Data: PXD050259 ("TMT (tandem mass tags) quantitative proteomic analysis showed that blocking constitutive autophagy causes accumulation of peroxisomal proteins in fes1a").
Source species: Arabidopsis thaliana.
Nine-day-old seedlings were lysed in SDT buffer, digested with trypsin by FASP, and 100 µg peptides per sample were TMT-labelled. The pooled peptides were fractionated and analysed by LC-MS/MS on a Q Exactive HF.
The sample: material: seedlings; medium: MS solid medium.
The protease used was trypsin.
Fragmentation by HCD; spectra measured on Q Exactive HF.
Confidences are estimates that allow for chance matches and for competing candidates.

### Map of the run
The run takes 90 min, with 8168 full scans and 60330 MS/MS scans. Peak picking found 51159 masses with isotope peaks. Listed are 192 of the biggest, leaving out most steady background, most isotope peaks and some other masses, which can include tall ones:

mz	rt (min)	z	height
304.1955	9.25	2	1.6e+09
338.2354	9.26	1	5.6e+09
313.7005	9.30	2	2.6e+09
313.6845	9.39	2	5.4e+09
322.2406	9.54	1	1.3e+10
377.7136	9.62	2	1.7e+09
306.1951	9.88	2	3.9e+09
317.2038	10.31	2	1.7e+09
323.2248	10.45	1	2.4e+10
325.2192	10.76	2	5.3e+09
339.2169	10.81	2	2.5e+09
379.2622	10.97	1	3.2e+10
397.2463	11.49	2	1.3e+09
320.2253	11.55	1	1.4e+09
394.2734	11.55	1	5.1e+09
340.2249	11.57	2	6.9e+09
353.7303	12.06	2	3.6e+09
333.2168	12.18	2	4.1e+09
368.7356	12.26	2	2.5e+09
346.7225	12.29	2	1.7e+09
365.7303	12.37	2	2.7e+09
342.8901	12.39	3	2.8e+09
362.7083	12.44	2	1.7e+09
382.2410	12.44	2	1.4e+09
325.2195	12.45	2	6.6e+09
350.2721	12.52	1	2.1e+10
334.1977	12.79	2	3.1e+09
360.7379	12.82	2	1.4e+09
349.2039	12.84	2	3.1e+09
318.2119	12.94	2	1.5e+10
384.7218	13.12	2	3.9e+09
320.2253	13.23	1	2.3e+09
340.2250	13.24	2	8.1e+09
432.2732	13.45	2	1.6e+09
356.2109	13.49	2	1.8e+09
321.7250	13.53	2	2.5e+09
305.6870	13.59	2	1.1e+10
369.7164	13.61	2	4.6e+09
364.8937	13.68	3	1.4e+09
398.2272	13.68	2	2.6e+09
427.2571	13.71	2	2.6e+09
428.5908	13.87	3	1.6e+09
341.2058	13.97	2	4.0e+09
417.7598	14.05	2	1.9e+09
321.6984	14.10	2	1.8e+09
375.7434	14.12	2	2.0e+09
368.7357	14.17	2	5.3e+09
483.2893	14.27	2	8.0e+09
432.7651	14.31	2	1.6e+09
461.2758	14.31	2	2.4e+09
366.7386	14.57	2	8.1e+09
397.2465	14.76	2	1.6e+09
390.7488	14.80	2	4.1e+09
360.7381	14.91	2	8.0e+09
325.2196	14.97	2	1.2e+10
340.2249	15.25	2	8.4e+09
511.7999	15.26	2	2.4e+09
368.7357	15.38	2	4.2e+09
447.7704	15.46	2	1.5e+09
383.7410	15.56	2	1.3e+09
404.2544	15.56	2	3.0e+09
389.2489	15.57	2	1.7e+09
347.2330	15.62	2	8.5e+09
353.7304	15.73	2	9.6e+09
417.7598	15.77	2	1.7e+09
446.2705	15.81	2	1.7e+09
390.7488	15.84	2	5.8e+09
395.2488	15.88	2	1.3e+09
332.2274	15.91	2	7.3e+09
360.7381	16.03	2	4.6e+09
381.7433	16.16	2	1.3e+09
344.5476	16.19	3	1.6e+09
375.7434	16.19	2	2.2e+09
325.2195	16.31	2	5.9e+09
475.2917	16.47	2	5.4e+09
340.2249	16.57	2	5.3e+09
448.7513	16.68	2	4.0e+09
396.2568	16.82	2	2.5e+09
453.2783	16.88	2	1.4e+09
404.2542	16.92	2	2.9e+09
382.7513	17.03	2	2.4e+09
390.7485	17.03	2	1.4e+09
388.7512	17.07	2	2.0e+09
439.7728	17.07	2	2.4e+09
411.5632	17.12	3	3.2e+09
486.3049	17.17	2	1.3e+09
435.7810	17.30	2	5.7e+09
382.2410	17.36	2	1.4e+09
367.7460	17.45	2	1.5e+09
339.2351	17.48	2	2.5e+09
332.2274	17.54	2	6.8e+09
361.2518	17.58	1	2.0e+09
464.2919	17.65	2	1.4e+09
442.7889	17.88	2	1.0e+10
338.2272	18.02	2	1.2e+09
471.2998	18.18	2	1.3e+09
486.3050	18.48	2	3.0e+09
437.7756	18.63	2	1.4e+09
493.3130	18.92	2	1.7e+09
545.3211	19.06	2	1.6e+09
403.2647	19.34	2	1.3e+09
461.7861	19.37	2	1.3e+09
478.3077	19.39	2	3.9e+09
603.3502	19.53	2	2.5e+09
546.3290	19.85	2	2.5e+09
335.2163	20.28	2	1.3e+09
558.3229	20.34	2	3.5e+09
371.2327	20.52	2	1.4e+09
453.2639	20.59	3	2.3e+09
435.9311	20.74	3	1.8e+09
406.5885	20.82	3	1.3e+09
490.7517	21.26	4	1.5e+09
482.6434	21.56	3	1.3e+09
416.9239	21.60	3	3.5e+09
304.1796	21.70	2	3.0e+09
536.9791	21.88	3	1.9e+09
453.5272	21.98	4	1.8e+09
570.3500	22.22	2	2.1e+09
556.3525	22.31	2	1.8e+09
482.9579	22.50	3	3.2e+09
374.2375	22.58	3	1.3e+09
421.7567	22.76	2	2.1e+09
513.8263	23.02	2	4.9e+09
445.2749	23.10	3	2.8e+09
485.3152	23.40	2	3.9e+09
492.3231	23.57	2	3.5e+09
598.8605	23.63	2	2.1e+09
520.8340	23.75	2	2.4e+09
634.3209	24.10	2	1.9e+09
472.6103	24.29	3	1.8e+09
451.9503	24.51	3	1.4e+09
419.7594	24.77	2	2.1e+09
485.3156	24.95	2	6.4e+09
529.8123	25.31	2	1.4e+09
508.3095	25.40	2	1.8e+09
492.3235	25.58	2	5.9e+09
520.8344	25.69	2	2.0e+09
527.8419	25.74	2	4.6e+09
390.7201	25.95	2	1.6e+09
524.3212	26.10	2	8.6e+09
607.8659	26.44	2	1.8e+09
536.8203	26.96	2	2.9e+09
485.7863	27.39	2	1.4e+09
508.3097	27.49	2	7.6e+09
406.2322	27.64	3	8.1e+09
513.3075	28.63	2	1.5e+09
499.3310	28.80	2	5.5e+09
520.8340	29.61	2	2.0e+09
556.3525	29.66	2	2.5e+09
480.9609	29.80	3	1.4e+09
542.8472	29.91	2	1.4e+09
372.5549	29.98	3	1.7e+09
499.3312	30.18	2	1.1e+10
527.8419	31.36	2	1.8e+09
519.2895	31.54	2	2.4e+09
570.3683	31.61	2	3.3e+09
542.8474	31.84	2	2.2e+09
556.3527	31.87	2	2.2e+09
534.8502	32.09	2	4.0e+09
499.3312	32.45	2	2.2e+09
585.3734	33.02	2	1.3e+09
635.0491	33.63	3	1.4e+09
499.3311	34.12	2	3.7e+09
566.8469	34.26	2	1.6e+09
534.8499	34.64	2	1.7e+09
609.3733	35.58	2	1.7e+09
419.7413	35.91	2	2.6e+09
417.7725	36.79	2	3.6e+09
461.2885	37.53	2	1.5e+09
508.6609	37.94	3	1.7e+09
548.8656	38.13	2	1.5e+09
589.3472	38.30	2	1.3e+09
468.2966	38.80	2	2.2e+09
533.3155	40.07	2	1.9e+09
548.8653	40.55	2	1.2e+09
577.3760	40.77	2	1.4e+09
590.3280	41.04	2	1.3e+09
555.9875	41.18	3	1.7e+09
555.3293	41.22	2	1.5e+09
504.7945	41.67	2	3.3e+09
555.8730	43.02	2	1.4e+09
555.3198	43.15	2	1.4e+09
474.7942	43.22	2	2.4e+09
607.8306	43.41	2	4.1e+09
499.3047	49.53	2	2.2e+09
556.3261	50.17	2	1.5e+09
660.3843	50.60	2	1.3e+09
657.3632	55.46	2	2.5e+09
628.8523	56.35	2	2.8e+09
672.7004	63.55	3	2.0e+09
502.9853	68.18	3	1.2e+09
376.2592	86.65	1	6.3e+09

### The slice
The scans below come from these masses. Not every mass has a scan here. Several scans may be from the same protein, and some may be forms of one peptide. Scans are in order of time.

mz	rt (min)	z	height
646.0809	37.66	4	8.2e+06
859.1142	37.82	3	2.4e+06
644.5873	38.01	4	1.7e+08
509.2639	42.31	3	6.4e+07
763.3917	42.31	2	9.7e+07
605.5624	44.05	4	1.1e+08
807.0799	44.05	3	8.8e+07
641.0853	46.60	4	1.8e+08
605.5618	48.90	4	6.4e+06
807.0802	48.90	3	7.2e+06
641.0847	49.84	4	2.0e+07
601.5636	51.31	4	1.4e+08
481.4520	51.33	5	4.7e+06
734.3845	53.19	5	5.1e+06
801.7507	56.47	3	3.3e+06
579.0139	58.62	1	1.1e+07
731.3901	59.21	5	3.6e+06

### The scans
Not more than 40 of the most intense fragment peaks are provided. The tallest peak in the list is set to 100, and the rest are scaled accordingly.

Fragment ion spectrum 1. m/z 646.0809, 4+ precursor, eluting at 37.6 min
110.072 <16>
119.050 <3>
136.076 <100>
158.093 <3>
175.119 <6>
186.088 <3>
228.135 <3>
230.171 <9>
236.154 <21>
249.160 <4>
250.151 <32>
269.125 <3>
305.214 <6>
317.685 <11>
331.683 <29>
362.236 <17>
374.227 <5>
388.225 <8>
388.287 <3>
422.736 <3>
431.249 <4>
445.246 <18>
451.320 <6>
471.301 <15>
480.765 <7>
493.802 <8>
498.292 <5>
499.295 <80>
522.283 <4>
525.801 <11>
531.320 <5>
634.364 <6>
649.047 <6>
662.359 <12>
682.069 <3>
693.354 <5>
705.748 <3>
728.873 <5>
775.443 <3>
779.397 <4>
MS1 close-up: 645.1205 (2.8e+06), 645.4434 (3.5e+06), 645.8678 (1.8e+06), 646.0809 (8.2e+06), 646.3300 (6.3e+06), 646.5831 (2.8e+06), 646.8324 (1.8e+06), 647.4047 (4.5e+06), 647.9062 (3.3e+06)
Likeliest peptide: [TMTpro]-GHYLNATAGTC[Carbamidomethyl]EEMIK[TMTpro]R + a sodium ion in place of a proton (+21.982 Da) (site open) (less likely, 20%) or [TMTpro]-GHYLNATAGTC[Carbamidomethyl]EEMLK[TMTpro]R + a sodium ion in place of a proton (+21.982 Da) (site open) (less likely, 20%)
The I/L forms fit the peaks equally well.
From: Ribulose bisphosphate carboxylase large chain (rbcL, O03042) (or a close relative), if the peptide is right
Assignments for the leading candidate: 136.076 immonium Y; 499.295 b2; 250.151 b2++; 331.683 b3++; 445.246 b5++; 362.236 b1; 110.072 immonium H; 471.301 a2; 662.359 b3; 388.225 b4++; 480.765 b6++; 175.119 y1; 634.364 a3; 305.214 intact tag; 522.283 b7-H2O++; 186.088 internal-NA; 228.135 internal-LN; 775.443 b4; 158.093 y1-NH3

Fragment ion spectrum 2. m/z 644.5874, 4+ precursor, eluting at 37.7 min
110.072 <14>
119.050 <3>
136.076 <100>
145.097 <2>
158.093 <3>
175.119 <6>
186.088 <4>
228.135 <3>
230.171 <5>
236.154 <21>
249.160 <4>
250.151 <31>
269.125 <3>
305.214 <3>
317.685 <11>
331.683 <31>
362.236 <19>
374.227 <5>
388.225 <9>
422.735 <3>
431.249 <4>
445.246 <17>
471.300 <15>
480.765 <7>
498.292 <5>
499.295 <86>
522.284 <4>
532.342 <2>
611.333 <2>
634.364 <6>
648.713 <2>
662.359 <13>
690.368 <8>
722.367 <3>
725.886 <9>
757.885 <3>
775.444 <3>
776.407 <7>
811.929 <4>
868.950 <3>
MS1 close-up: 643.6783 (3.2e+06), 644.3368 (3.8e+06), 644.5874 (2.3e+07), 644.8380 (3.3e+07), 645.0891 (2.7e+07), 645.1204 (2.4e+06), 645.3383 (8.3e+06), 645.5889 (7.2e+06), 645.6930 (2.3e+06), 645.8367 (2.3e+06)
Likeliest peptide: [TMTpro]-GHYLNATAGTC[Carbamidomethyl]EEM[Oxidation]IK[TMTpro]R (about even, 50%) or [TMTpro]-GHYLNATAGTC[Carbamidomethyl]EEM[Oxidation]LK[TMTpro]R (about even, 50%)
The I/L forms fit the peaks equally well.
From: Ribulose bisphosphate carboxylase large chain (rbcL, O03042) (or a close relative)
Assignments for the leading candidate: 136.076 immonium Y; 499.295 b2; 250.151 b2++; 331.683 b3++; 362.236 b1; 445.246 b5++; 471.300 a2; 110.072 immonium H; 662.359 b3; 725.886 y10-CH4SO++; 388.225 b4++; 690.368 y9-CH4SO++; 480.765 b6++; 175.119 y1; 634.364 a3; 522.284 b7-H2O++; 186.088 internal-NA; 305.214 intact tag; 722.367 y9++; 158.093 y1-NH3; 757.885 y10++; 228.135 internal-LN; 775.444 b4

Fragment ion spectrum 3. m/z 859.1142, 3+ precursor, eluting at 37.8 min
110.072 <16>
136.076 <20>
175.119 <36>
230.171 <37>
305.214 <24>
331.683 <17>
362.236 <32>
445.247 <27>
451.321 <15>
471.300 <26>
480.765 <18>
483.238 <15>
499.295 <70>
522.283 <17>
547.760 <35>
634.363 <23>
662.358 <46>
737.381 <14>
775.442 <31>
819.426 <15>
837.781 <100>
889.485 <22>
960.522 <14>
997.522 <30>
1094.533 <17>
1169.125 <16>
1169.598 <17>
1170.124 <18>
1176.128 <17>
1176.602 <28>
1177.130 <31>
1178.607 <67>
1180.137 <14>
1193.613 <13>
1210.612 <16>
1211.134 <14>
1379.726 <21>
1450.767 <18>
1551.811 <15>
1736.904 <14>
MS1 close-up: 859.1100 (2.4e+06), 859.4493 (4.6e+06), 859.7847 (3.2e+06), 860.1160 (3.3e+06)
Likeliest peptide: [TMTpro]-GHYLNATAGTC[Carbamidomethyl]EEM[Oxidation]IK[TMTpro]R (about even, 45%) or [TMTpro]-GHYLNATAGTC[Carbamidomethyl]EEM[Oxidation]LK[TMTpro]R (about even, 45%)
The I/L forms fit the peaks equally well.
From: Ribulose bisphosphate carboxylase large chain (rbcL, O03042) (or a close relative)
Assignments for the leading candidate: 837.781 parent-CH4SO+++; 499.295 b2; 662.358 b3; 175.119 y1; 362.236 b1; 775.442 b4; 445.247 b5++; 471.300 a2; 305.214 intact tag; 634.363 a3; 889.485 b5; 1379.726 y9-CH4SO; 136.076 immonium Y; 480.765 b6++; 1450.767 y10-CH4SO; 331.683 b3++; 522.283 b7-H2O++; 110.072 immonium H; 1551.811 y11-CH4SO; 1736.904 y13-CH4SO; 960.522 b6

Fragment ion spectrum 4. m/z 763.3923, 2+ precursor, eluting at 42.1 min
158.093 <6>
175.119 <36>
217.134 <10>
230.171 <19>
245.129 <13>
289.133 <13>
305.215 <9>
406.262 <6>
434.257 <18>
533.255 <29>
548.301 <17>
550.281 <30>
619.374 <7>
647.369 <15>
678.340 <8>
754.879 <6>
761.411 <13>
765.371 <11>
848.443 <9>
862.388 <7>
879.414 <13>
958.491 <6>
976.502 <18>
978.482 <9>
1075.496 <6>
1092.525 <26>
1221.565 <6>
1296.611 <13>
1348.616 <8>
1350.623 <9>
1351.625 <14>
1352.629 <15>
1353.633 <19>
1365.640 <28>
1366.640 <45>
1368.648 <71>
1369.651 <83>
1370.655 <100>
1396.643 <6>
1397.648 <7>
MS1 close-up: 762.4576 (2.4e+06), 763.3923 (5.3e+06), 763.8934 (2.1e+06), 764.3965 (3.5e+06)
Likeliest peptide: [TMTpro]-ENVNSQPFMR (almost certain, 99%)
From: Ribulose bisphosphate carboxylase large chain (rbcL, O03042) (or a close relative)
Assignments: 175.119 y1; 550.281 y4; 533.255 y4-NH3; 1092.525 y9; 976.502 b6; 434.257 b1; 548.301 b2; 647.369 b3; 289.133 y2-NH3; 761.411 b4; 879.414 y7; 765.371 y6; 305.215 intact tag; 848.443 b5; 978.482 y8; 678.340 y5; 862.388 y7-NH3; 619.374 a3; 754.879 parent-NH3++; 406.262 a1; 158.093 y1-NH3; 1075.496 y9-NH3; 958.491 b6-H2O

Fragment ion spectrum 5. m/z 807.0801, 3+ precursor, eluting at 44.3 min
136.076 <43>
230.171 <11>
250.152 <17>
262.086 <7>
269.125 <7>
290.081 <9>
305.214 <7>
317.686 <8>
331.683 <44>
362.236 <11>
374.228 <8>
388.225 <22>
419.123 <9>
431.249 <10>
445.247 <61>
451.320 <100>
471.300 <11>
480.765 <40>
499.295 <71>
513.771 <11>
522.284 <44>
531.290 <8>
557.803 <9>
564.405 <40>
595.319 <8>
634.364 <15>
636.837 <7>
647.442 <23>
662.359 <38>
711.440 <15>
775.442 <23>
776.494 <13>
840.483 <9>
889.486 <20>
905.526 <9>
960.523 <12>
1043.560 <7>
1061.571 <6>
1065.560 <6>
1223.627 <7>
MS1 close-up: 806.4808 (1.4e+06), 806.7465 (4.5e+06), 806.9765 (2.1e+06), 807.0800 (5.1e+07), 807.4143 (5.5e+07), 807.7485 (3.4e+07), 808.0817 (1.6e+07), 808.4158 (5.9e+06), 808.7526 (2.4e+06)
Likeliest peptide: [TMTpro]-GHYLNATAGTC[Carbamidomethyl]EEM[Oxidation]IK[TMTpro] (about even, 50%) or [TMTpro]-GHYLNATAGTC[Carbamidomethyl]EEM[Oxidation]LK[TMTpro] (about even, 50%)
The I/L forms fit the peaks equally well.
From: Ribulose bisphosphate carboxylase large chain (rbcL, O03042) (or a close relative)
Assignments for the leading candidate: 451.320 y1; 499.295 b2; 445.247 b5++; 331.683 b3++; 522.284 b7-H2O++; 136.076 immonium Y; 480.765 b6++; 564.405 y2; 662.359 b3; 775.442 b4; 647.442 y3-CH4SO; 388.225 b4++; 889.486 b5; 250.152 b2++; 634.364 a3; 711.440 y3; 960.523 b6; 471.300 a2; 362.236 b1; 840.483 y4; 905.526 y5-CH4SO; 557.803 b8-H2O++; 419.123 internal-C[Carbamidomethyl]EE; 290.081 internal-C[Carbamidomethyl]E; 531.290 b7++; 595.319 b9++; 1043.560 b7-H2O; 305.214 intact tag; 1223.627 y8-CH4SO; 636.837 b10-H2O++; 262.086 internal-TC[Carbamidomethyl]; 1065.560 y6-CH4SO; 1061.571 b7

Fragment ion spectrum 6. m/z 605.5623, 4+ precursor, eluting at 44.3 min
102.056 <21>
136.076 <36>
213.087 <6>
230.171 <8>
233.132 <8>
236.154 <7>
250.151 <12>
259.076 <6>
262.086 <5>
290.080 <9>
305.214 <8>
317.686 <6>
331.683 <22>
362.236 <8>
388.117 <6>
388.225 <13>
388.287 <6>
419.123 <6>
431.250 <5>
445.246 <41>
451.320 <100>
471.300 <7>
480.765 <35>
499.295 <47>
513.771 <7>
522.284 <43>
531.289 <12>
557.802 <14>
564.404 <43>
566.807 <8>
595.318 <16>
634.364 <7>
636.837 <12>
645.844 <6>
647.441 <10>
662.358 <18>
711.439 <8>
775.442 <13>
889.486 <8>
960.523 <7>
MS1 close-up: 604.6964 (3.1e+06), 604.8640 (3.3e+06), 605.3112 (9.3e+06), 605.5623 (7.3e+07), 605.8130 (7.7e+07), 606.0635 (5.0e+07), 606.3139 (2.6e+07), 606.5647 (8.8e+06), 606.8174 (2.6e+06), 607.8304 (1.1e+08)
Likeliest peptide: [TMTpro]-GHYLNATAGTC[Carbamidomethyl]EEM[Oxidation]IK[TMTpro] (about even, 50%) or [TMTpro]-GHYLNATAGTC[Carbamidomethyl]EEM[Oxidation]LK[TMTpro] (about even, 50%)
The I/L forms fit the peaks equally well.
From: Ribulose bisphosphate carboxylase large chain (rbcL, O03042) (or a close relative)
Assignments for the leading candidate: 451.320 y1; 499.295 b2; 564.404 y2; 522.284 b7-H2O++; 445.246 b5++; 136.076 immonium Y; 480.765 b6++; 331.683 b3++; 102.056 immonium E; 662.358 b3; 595.318 b9++; 557.802 b8-H2O++; 775.442 b4; 388.225 b4++; 636.837 b10-H2O++; 531.289 b7++; 250.151 b2++; 647.441 y3-CH4SO; 290.080 internal-C[Carbamidomethyl]E; 889.486 b5; 711.439 y3; 305.214 intact tag; 566.807 b8++; 362.236 b1; 471.300 a2; 960.523 b6; 634.364 a3; 419.123 internal-C[Carbamidomethyl]EE; 645.844 b10++; 262.086 internal-TC[Carbamidomethyl]

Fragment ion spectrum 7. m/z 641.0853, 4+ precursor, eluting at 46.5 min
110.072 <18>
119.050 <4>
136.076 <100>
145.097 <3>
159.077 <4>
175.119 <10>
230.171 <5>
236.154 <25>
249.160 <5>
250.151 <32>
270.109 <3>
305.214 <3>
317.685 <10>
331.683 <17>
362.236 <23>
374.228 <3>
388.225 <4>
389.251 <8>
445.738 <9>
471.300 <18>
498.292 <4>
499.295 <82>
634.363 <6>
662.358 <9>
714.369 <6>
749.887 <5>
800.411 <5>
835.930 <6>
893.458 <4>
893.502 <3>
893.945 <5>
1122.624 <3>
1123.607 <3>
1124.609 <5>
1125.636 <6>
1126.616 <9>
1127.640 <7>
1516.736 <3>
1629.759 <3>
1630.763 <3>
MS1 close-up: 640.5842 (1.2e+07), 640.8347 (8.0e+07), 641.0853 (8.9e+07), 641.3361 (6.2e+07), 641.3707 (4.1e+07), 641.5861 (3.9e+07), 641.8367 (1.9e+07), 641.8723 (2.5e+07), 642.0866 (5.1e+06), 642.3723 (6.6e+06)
Likeliest peptide: [TMTpro]-GHYLN[Deamidated]ATAGTC[Carbamidomethyl]EEMIK[TMTpro]R at M+1 (highly likely, 90%)
From: Ribulose bisphosphate carboxylase large chain (rbcL, O03042) (or a close relative)
Assignments: 136.076 immonium Y; 499.295 b2; 250.151 b2++; 362.236 b1; 110.072 immonium H; 471.300 a2; 331.683 b3++; 175.119 y1; 445.738 b5++; 662.358 b3; 714.369 y9++; 835.930 y12++; 634.363 a3; 800.411 y11++; 749.887 y10++; 388.225 b4++; 159.077 internal-GT; 305.214 intact tag

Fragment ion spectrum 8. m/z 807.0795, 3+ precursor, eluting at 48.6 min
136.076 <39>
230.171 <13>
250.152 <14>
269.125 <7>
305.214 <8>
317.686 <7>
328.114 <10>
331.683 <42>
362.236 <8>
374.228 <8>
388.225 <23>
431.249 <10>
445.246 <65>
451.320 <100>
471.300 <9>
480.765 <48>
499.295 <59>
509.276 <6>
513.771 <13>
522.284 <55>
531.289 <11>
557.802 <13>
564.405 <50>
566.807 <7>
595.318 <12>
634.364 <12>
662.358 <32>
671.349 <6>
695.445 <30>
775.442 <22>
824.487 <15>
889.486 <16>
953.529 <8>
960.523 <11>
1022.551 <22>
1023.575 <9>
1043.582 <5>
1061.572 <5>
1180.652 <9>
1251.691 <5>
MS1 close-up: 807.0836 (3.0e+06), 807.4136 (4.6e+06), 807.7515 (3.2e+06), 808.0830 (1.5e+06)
Likeliest peptide: [TMTpro]-GHYLNATAGTC[Carbamidomethyl]EEM[Oxidation]IK[TMTpro] (about even, 50%) or [TMTpro]-GHYLNATAGTC[Carbamidomethyl]EEM[Oxidation]LK[TMTpro] (about even, 50%)
The I/L forms fit the peaks equally well.
From: Ribulose bisphosphate carboxylase large chain (rbcL, O03042) (or a close relative)
Assignments for the leading candidate: 451.320 y1; 445.246 b5++; 499.295 b2; 522.284 b7-H2O++; 564.405 y2; 480.765 b6++; 331.683 b3++; 136.076 immonium Y; 662.358 b3; 388.225 b4++; 775.442 b4; 889.486 b5; 250.152 b2++; 557.802 b8-H2O++; 634.364 a3; 595.318 b9++; 960.523 b6; 531.289 b7++; 471.300 a2; 362.236 b1; 305.214 intact tag; 566.807 b8++; 1061.572 b7

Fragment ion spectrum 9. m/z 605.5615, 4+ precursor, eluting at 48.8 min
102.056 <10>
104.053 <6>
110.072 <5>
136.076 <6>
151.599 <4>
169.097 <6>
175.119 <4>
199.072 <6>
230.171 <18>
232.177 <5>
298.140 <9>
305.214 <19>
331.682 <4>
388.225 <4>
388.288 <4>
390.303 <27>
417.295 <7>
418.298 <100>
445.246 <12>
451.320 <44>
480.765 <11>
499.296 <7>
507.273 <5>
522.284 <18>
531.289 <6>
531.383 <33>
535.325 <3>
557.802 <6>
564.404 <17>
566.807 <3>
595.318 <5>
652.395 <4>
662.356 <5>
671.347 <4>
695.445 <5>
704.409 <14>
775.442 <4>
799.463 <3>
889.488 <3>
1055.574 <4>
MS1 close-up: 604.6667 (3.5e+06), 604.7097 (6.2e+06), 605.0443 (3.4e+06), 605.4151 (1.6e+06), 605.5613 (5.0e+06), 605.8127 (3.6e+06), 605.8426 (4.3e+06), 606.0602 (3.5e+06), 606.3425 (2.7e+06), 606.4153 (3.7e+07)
Likeliest peptide: [TMTpro]-GHYLNATAGTC[Carbamidomethyl]EEM[Oxidation]IK[TMTpro] (about even, 50%) or [TMTpro]-GHYLNATAGTC[Carbamidomethyl]EEM[Oxidation]LK[TMTpro] (about even, 50%)
The I/L forms fit the peaks equally well.
From: Ribulose bisphosphate carboxylase large chain (rbcL, O03042) (or a close relative)
Assignments for the leading candidate: 451.320 y1; 305.214 intact tag; 522.284 b7-H2O++; 564.404 y2; 445.246 b5++; 480.765 b6++; 102.056 immonium E; 499.296 b2; 136.076 immonium Y; 531.289 b7++; 557.802 b8-H2O++; 104.053 immonium M; 110.072 immonium H; 595.318 b9++; 662.356 b3; 331.682 b3++; 388.225 b4++; 775.442 b4; 889.488 b5; 566.807 b8++

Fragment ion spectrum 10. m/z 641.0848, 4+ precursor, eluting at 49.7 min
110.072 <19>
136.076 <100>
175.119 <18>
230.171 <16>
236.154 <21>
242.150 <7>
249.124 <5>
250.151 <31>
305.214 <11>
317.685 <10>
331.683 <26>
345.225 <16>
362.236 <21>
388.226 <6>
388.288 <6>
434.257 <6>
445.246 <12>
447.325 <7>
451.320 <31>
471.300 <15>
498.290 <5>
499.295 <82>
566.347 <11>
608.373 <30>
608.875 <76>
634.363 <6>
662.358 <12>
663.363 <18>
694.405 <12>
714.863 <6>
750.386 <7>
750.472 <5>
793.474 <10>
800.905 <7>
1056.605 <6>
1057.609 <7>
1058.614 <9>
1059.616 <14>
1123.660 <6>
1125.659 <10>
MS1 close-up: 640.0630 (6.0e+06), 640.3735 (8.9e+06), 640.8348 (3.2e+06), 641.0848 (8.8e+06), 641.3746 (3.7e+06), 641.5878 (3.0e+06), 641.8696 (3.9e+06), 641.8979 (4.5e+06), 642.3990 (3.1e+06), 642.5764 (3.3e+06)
Likeliest peptide: [TMTpro]-GHYLNATAGTC[Carbamidomethyl]EEMIK[TMTpro]R at M+2 (less likely, 20%) or [TMTpro]-GHYLNATAGTC[Carbamidomethyl]EEMLK[TMTpro]R at M+2 (less likely, 20%) or [TMTpro]-GHYLN[Deamidated]ATAGTC[Carbamidomethyl]EEMIK[TMTpro]R at M+1 (less likely, 15%)
From: Ribulose bisphosphate carboxylase large chain (rbcL, O03042) (or a close relative), if the peptide is right
Assignments for the leading candidate: 136.076 immonium Y; 499.295 b2; 250.151 b2++; 331.683 b3++; 362.236 b1; 110.072 immonium H; 663.363 b3 isotope; 175.119 y1; 471.300 a2; 662.358 b3; 445.246 b5++; 305.214 intact tag; 634.363 a3; 388.226 b4++

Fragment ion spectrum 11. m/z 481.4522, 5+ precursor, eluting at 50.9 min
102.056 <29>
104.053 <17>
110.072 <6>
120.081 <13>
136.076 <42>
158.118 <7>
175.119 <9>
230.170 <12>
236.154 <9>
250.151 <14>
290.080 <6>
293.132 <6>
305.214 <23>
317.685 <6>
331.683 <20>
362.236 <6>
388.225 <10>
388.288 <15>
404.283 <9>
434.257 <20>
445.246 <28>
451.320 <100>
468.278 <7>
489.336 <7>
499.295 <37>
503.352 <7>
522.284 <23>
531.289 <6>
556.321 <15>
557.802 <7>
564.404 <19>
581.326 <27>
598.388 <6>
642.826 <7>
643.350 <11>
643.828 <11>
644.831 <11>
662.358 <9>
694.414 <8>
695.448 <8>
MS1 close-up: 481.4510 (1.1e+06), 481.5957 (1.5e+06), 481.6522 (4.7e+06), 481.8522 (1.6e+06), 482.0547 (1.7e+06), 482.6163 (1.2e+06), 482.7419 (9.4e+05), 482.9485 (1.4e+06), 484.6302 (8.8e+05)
Likeliest peptide: [TMTpro]-GHYLNATAGTC[Carbamidomethyl]EEMIK[TMTpro] (about even, 50%) or [TMTpro]-GHYLNATAGTC[Carbamidomethyl]EEMLK[TMTpro] (about even, 50%)
The I/L forms fit the peaks equally well.
From: Ribulose bisphosphate carboxylase large chain (rbcL, O03042) (or a close relative)
Assignments for the leading candidate: 451.320 y1; 136.076 immonium Y; 499.295 b2; 102.056 immonium E; 445.246 b5++; 522.284 b7-H2O++; 305.214 intact tag; 331.683 b3++; 564.404 y2; 104.053 immonium M; 250.151 b2++; 388.225 b4++; 662.358 b3; 695.448 y3; 557.802 b8-H2O++; 362.236 b1; 531.289 b7++; 290.080 internal-C[Carbamidomethyl]E; 110.072 immonium H

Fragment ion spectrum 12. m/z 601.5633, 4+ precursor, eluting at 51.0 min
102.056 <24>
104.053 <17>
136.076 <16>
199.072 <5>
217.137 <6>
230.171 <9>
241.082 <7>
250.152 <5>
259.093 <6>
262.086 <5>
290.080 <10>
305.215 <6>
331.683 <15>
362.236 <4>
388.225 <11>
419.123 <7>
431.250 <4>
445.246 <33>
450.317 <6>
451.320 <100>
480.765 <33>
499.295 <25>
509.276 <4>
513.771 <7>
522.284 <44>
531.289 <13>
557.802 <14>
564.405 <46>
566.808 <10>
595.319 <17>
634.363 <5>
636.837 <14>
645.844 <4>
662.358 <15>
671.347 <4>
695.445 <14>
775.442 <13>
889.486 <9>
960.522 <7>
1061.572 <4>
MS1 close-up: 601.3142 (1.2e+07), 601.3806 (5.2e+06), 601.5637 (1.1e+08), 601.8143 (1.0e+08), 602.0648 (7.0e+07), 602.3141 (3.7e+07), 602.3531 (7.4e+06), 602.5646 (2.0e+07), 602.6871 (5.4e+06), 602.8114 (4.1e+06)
Likeliest peptide: [TMTpro]-GHYLNATAGTC[Carbamidomethyl]EEMIK[TMTpro] (about even, 50%) or [TMTpro]-GHYLNATAGTC[Carbamidomethyl]EEMLK[TMTpro] (about even, 50%)
The I/L forms fit the peaks equally well.
From: Ribulose bisphosphate carboxylase large chain (rbcL, O03042) (or a close relative)
Assignments for the leading candidate: 451.320 y1; 564.405 y2; 522.284 b7-H2O++; 445.246 b5++; 480.765 b6++; 499.295 b2; 102.056 immonium E; 104.053 immonium M; 595.319 b9++; 136.076 immonium Y; 662.358 b3; 331.683 b3++; 557.802 b8-H2O++; 636.837 b10-H2O++; 695.445 y3; 531.289 b7++; 775.442 b4; 388.225 b4++; 566.808 b8++; 290.080 internal-C[Carbamidomethyl]E; 889.486 b5; 960.522 b6; 241.082 internal-EE-H2O; 419.123 internal-C[Carbamidomethyl]EE; 305.215 intact tag; 259.093 internal-EE; 250.152 b2++; 634.363 a3; 262.086 internal-TC[Carbamidomethyl]; 362.236 b1; 645.844 b10++; 1061.572 b7

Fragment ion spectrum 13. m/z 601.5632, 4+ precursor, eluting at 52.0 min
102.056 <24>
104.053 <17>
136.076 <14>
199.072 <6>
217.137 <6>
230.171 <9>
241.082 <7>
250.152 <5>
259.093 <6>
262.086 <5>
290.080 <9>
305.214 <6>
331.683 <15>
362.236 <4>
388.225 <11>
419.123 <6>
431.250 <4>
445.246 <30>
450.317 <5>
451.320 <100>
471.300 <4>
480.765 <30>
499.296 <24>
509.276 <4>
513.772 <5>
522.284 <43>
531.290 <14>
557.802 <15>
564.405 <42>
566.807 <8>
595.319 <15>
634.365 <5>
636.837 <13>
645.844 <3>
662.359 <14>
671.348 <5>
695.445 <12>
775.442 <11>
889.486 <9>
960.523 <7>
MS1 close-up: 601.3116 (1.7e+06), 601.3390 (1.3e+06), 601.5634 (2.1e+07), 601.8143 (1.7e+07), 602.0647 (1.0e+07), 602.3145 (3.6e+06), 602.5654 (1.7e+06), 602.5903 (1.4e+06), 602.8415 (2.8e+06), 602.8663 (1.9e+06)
Likeliest peptide: [TMTpro]-GHYLNATAGTC[Carbamidomethyl]EEMIK[TMTpro] (about even, 50%) or [TMTpro]-GHYLNATAGTC[Carbamidomethyl]EEMLK[TMTpro] (about even, 50%)
The I/L forms fit the peaks equally well.
From: Ribulose bisphosphate carboxylase large chain (rbcL, O03042) (or a close relative)
Assignments for the leading candidate: 451.320 y1; 522.284 b7-H2O++; 564.405 y2; 445.246 b5++; 480.765 b6++; 102.056 immonium E; 499.296 b2; 104.053 immonium M; 331.683 b3++; 595.319 b9++; 557.802 b8-H2O++; 662.359 b3; 531.290 b7++; 136.076 immonium Y; 636.837 b10-H2O++; 695.445 y3; 775.442 b4; 388.225 b4++; 290.080 internal-C[Carbamidomethyl]E; 889.486 b5; 566.807 b8++; 960.523 b6; 241.082 internal-EE-H2O; 419.123 internal-C[Carbamidomethyl]EE; 305.214 intact tag; 259.093 internal-EE; 250.152 b2++; 262.086 internal-TC[Carbamidomethyl]; 634.365 a3; 362.236 b1; 471.300 a2; 645.844 b10++

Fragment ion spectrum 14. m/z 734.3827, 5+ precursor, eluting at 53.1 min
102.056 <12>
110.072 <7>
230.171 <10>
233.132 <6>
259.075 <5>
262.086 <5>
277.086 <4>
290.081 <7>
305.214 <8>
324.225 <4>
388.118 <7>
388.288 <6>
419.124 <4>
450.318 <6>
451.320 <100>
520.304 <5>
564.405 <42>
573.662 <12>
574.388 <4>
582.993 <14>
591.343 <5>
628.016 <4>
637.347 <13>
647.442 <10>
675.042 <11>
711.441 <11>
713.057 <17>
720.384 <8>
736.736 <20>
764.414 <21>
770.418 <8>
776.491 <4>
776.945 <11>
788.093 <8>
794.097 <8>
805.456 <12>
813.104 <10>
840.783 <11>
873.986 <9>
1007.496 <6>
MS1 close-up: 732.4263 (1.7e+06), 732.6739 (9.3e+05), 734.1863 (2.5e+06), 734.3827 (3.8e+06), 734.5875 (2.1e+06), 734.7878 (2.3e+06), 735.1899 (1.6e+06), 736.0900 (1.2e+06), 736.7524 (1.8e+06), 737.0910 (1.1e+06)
Likeliest peptide: [TMTpro]-SQAETGEIK[TMTpro]GHYLNATAGTC[Carbamidomethyl]EEM[Oxidation]IK[TMTpro] at M+1 (less likely, 35%) or [TMTpro]-SQAETGEIK[TMTpro]GHYLNATAGTC[Carbamidomethyl]EEM[Oxidation]LK[TMTpro] at M+1 (less likely, 35%) or [TMTpro]-SQAETGEIK[TMTpro]GHYLN[Deamidated]ATAGTC[Carbamidomethyl]EEM[Oxidation]IK[TMTpro] (less likely, 30%)
From: Ribulose bisphosphate carboxylase large chain (rbcL, O03042)
Assignments for the leading candidate: 451.320 y1; 564.405 y2; 736.736 b15+++; 713.057 b14+++; 582.993 b11+++; 637.347 b12+++; 102.056 immonium E; 805.456 b10++; 675.042 b13+++; 711.441 y3; 776.945 b9++; 813.104 b18+++; 647.442 y3-CH4SO; 873.986 b11++; 770.418 b16+++; 720.384 b4; 794.097 b17+++; 305.214 intact tag; 290.081 internal-C[Carbamidomethyl]E; 110.072 immonium H; 1007.496 b7; 520.304 b2; 591.343 b3; 259.075 internal-EM[Oxidation]-H2O; 262.086 internal-TC[Carbamidomethyl]; 419.124 internal-C[Carbamidomethyl]EE; 277.086 internal-EM[Oxidation]

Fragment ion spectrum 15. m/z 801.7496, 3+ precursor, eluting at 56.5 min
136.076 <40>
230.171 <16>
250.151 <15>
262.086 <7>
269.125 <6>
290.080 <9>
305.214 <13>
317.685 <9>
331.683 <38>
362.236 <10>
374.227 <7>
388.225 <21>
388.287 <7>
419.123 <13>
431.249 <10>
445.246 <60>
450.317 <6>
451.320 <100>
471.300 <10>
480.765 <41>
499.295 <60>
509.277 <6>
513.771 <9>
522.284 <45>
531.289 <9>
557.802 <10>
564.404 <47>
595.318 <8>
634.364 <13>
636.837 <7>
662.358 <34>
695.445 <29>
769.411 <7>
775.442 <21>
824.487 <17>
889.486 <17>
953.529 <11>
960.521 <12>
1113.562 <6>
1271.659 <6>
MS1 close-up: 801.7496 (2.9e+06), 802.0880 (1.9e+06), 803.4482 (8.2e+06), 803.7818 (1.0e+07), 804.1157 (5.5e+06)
Likeliest peptide: [TMTpro]-GHYLNATAGTC[Carbamidomethyl]EEMIK[TMTpro] (about even, 50%) or [TMTpro]-GHYLNATAGTC[Carbamidomethyl]EEMLK[TMTpro] (about even, 50%)
The I/L forms fit the peaks equally well.
From: Ribulose bisphosphate carboxylase large chain (rbcL, O03042) (or a close relative)
Assignments for the leading candidate: 451.320 y1; 499.295 b2; 445.246 b5++; 564.404 y2; 522.284 b7-H2O++; 480.765 b6++; 136.076 immonium Y; 331.683 b3++; 662.358 b3; 695.445 y3; 775.442 b4; 388.225 b4++; 824.487 y4; 889.486 b5; 250.151 b2++; 305.214 intact tag; 419.123 internal-C[Carbamidomethyl]EE; 634.364 a3; 960.521 b6; 953.529 y5; 471.300 a2; 557.802 b8-H2O++; 362.236 b1; 290.080 internal-C[Carbamidomethyl]E; 531.289 b7++; 595.318 b9++; 636.837 b10-H2O++; 262.086 internal-TC[Carbamidomethyl]; 1113.562 y6

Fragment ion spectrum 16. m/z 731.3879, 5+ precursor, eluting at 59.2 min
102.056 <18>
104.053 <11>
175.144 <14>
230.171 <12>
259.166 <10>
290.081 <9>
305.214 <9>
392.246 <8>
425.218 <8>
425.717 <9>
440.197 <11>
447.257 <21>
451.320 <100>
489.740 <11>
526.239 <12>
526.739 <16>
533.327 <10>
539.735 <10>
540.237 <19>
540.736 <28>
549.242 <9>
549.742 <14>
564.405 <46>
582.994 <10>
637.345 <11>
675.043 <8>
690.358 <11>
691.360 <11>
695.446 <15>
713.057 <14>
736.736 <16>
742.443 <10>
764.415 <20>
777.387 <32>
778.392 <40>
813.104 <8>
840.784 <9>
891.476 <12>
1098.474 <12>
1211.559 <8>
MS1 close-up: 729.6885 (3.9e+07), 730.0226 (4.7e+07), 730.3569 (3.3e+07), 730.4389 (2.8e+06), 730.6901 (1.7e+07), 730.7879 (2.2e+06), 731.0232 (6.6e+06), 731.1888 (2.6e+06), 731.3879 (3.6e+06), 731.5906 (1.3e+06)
Likeliest peptide: [TMTpro]-SQAETGEIK[TMTpro]GHYLNATAGTC[Carbamidomethyl]EEMIK[TMTpro] at M+2 (about even, 45%) or [TMTpro]-SQAETGEIK[TMTpro]GHYLNATAGTC[Carbamidomethyl]EEMLK[TMTpro] at M+2 (about even, 45%)
The I/L forms fit the peaks equally well.
From: Ribulose bisphosphate carboxylase large chain (rbcL, O03042)
Assignments for the leading candidate: 451.320 y1; 564.405 y2; 102.056 immonium E; 736.736 b15+++; 695.446 y3; 713.057 b14+++; 104.053 immonium M; 637.345 b12+++; 582.994 b11+++; 305.214 intact tag; 675.043 b13+++; 813.104 b18+++; 392.246 b1

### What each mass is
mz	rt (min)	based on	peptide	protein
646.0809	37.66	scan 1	[TMTpro]-GHYLNATAGTC[Carbamidomethyl]EEMIK[TMTpro]R with a sodium ion in place of a proton (+21.982 Da); the site is not settled (only a guess)	rbcL (or a close relative), if the peptide is right
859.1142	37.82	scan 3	[TMTpro]-GHYLNATAGTC[Carbamidomethyl]EEM[Oxidation]IK[TMTpro]R (I or L uncertain)	rbcL (or a close relative)
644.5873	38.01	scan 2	[TMTpro]-GHYLNATAGTC[Carbamidomethyl]EEM[Oxidation]IK[TMTpro]R (I or L uncertain)	rbcL (or a close relative)
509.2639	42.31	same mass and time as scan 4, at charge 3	[TMTpro]-ENVNSQPFMR	rbcL (or a close relative)
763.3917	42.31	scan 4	[TMTpro]-ENVNSQPFMR	rbcL (or a close relative)
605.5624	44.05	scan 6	[TMTpro]-GHYLNATAGTC[Carbamidomethyl]EEM[Oxidation]IK[TMTpro] (I or L uncertain)	rbcL (or a close relative)
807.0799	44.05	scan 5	[TMTpro]-GHYLNATAGTC[Carbamidomethyl]EEM[Oxidation]IK[TMTpro] (I or L uncertain)	rbcL (or a close relative)
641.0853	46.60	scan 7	[TMTpro]-GHYLN[Deamidated]ATAGTC[Carbamidomethyl]EEMIK[TMTpro]R at M+1	rbcL (or a close relative)
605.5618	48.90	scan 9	[TMTpro]-GHYLNATAGTC[Carbamidomethyl]EEM[Oxidation]IK[TMTpro] (I or L uncertain)	rbcL (or a close relative)
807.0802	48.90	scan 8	[TMTpro]-GHYLNATAGTC[Carbamidomethyl]EEM[Oxidation]IK[TMTpro] (I or L uncertain)	rbcL (or a close relative)
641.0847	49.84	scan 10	[TMTpro]-GHYLNATAGTC[Carbamidomethyl]EEMIK[TMTpro]R at M+2 (only a guess)	rbcL (or a close relative), if the peptide is right
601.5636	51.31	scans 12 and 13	[TMTpro]-GHYLNATAGTC[Carbamidomethyl]EEMIK[TMTpro] (I or L uncertain)	rbcL (or a close relative)
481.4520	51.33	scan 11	[TMTpro]-GHYLNATAGTC[Carbamidomethyl]EEMIK[TMTpro] (I or L uncertain)	rbcL (or a close relative)
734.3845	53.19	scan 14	[TMTpro]-SQAETGEIK[TMTpro]GHYLNATAGTC[Carbamidomethyl]EEM[Oxidation]IK[TMTpro] at M+1 (I or L uncertain)	rbcL
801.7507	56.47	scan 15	[TMTpro]-GHYLNATAGTC[Carbamidomethyl]EEMIK[TMTpro] (I or L uncertain)	rbcL (or a close relative)
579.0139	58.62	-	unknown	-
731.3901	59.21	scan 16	[TMTpro]-SQAETGEIK[TMTpro]GHYLNATAGTC[Carbamidomethyl]EEMIK[TMTpro] at M+2 (I or L uncertain)	rbcL

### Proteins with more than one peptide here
- Scans 2, 3, 4, 5, 6, 7, 8, 9, 11, 12, 13, 14, 15 and 16: 4 peptides of Ribulose bisphosphate carboxylase large chain (rbcL, O03042). These scans cover residues 204-213 and 228-253 of its 479 residues. 3 of the peptides could also come from a close relative. Scans 1 and 10 may belong here too.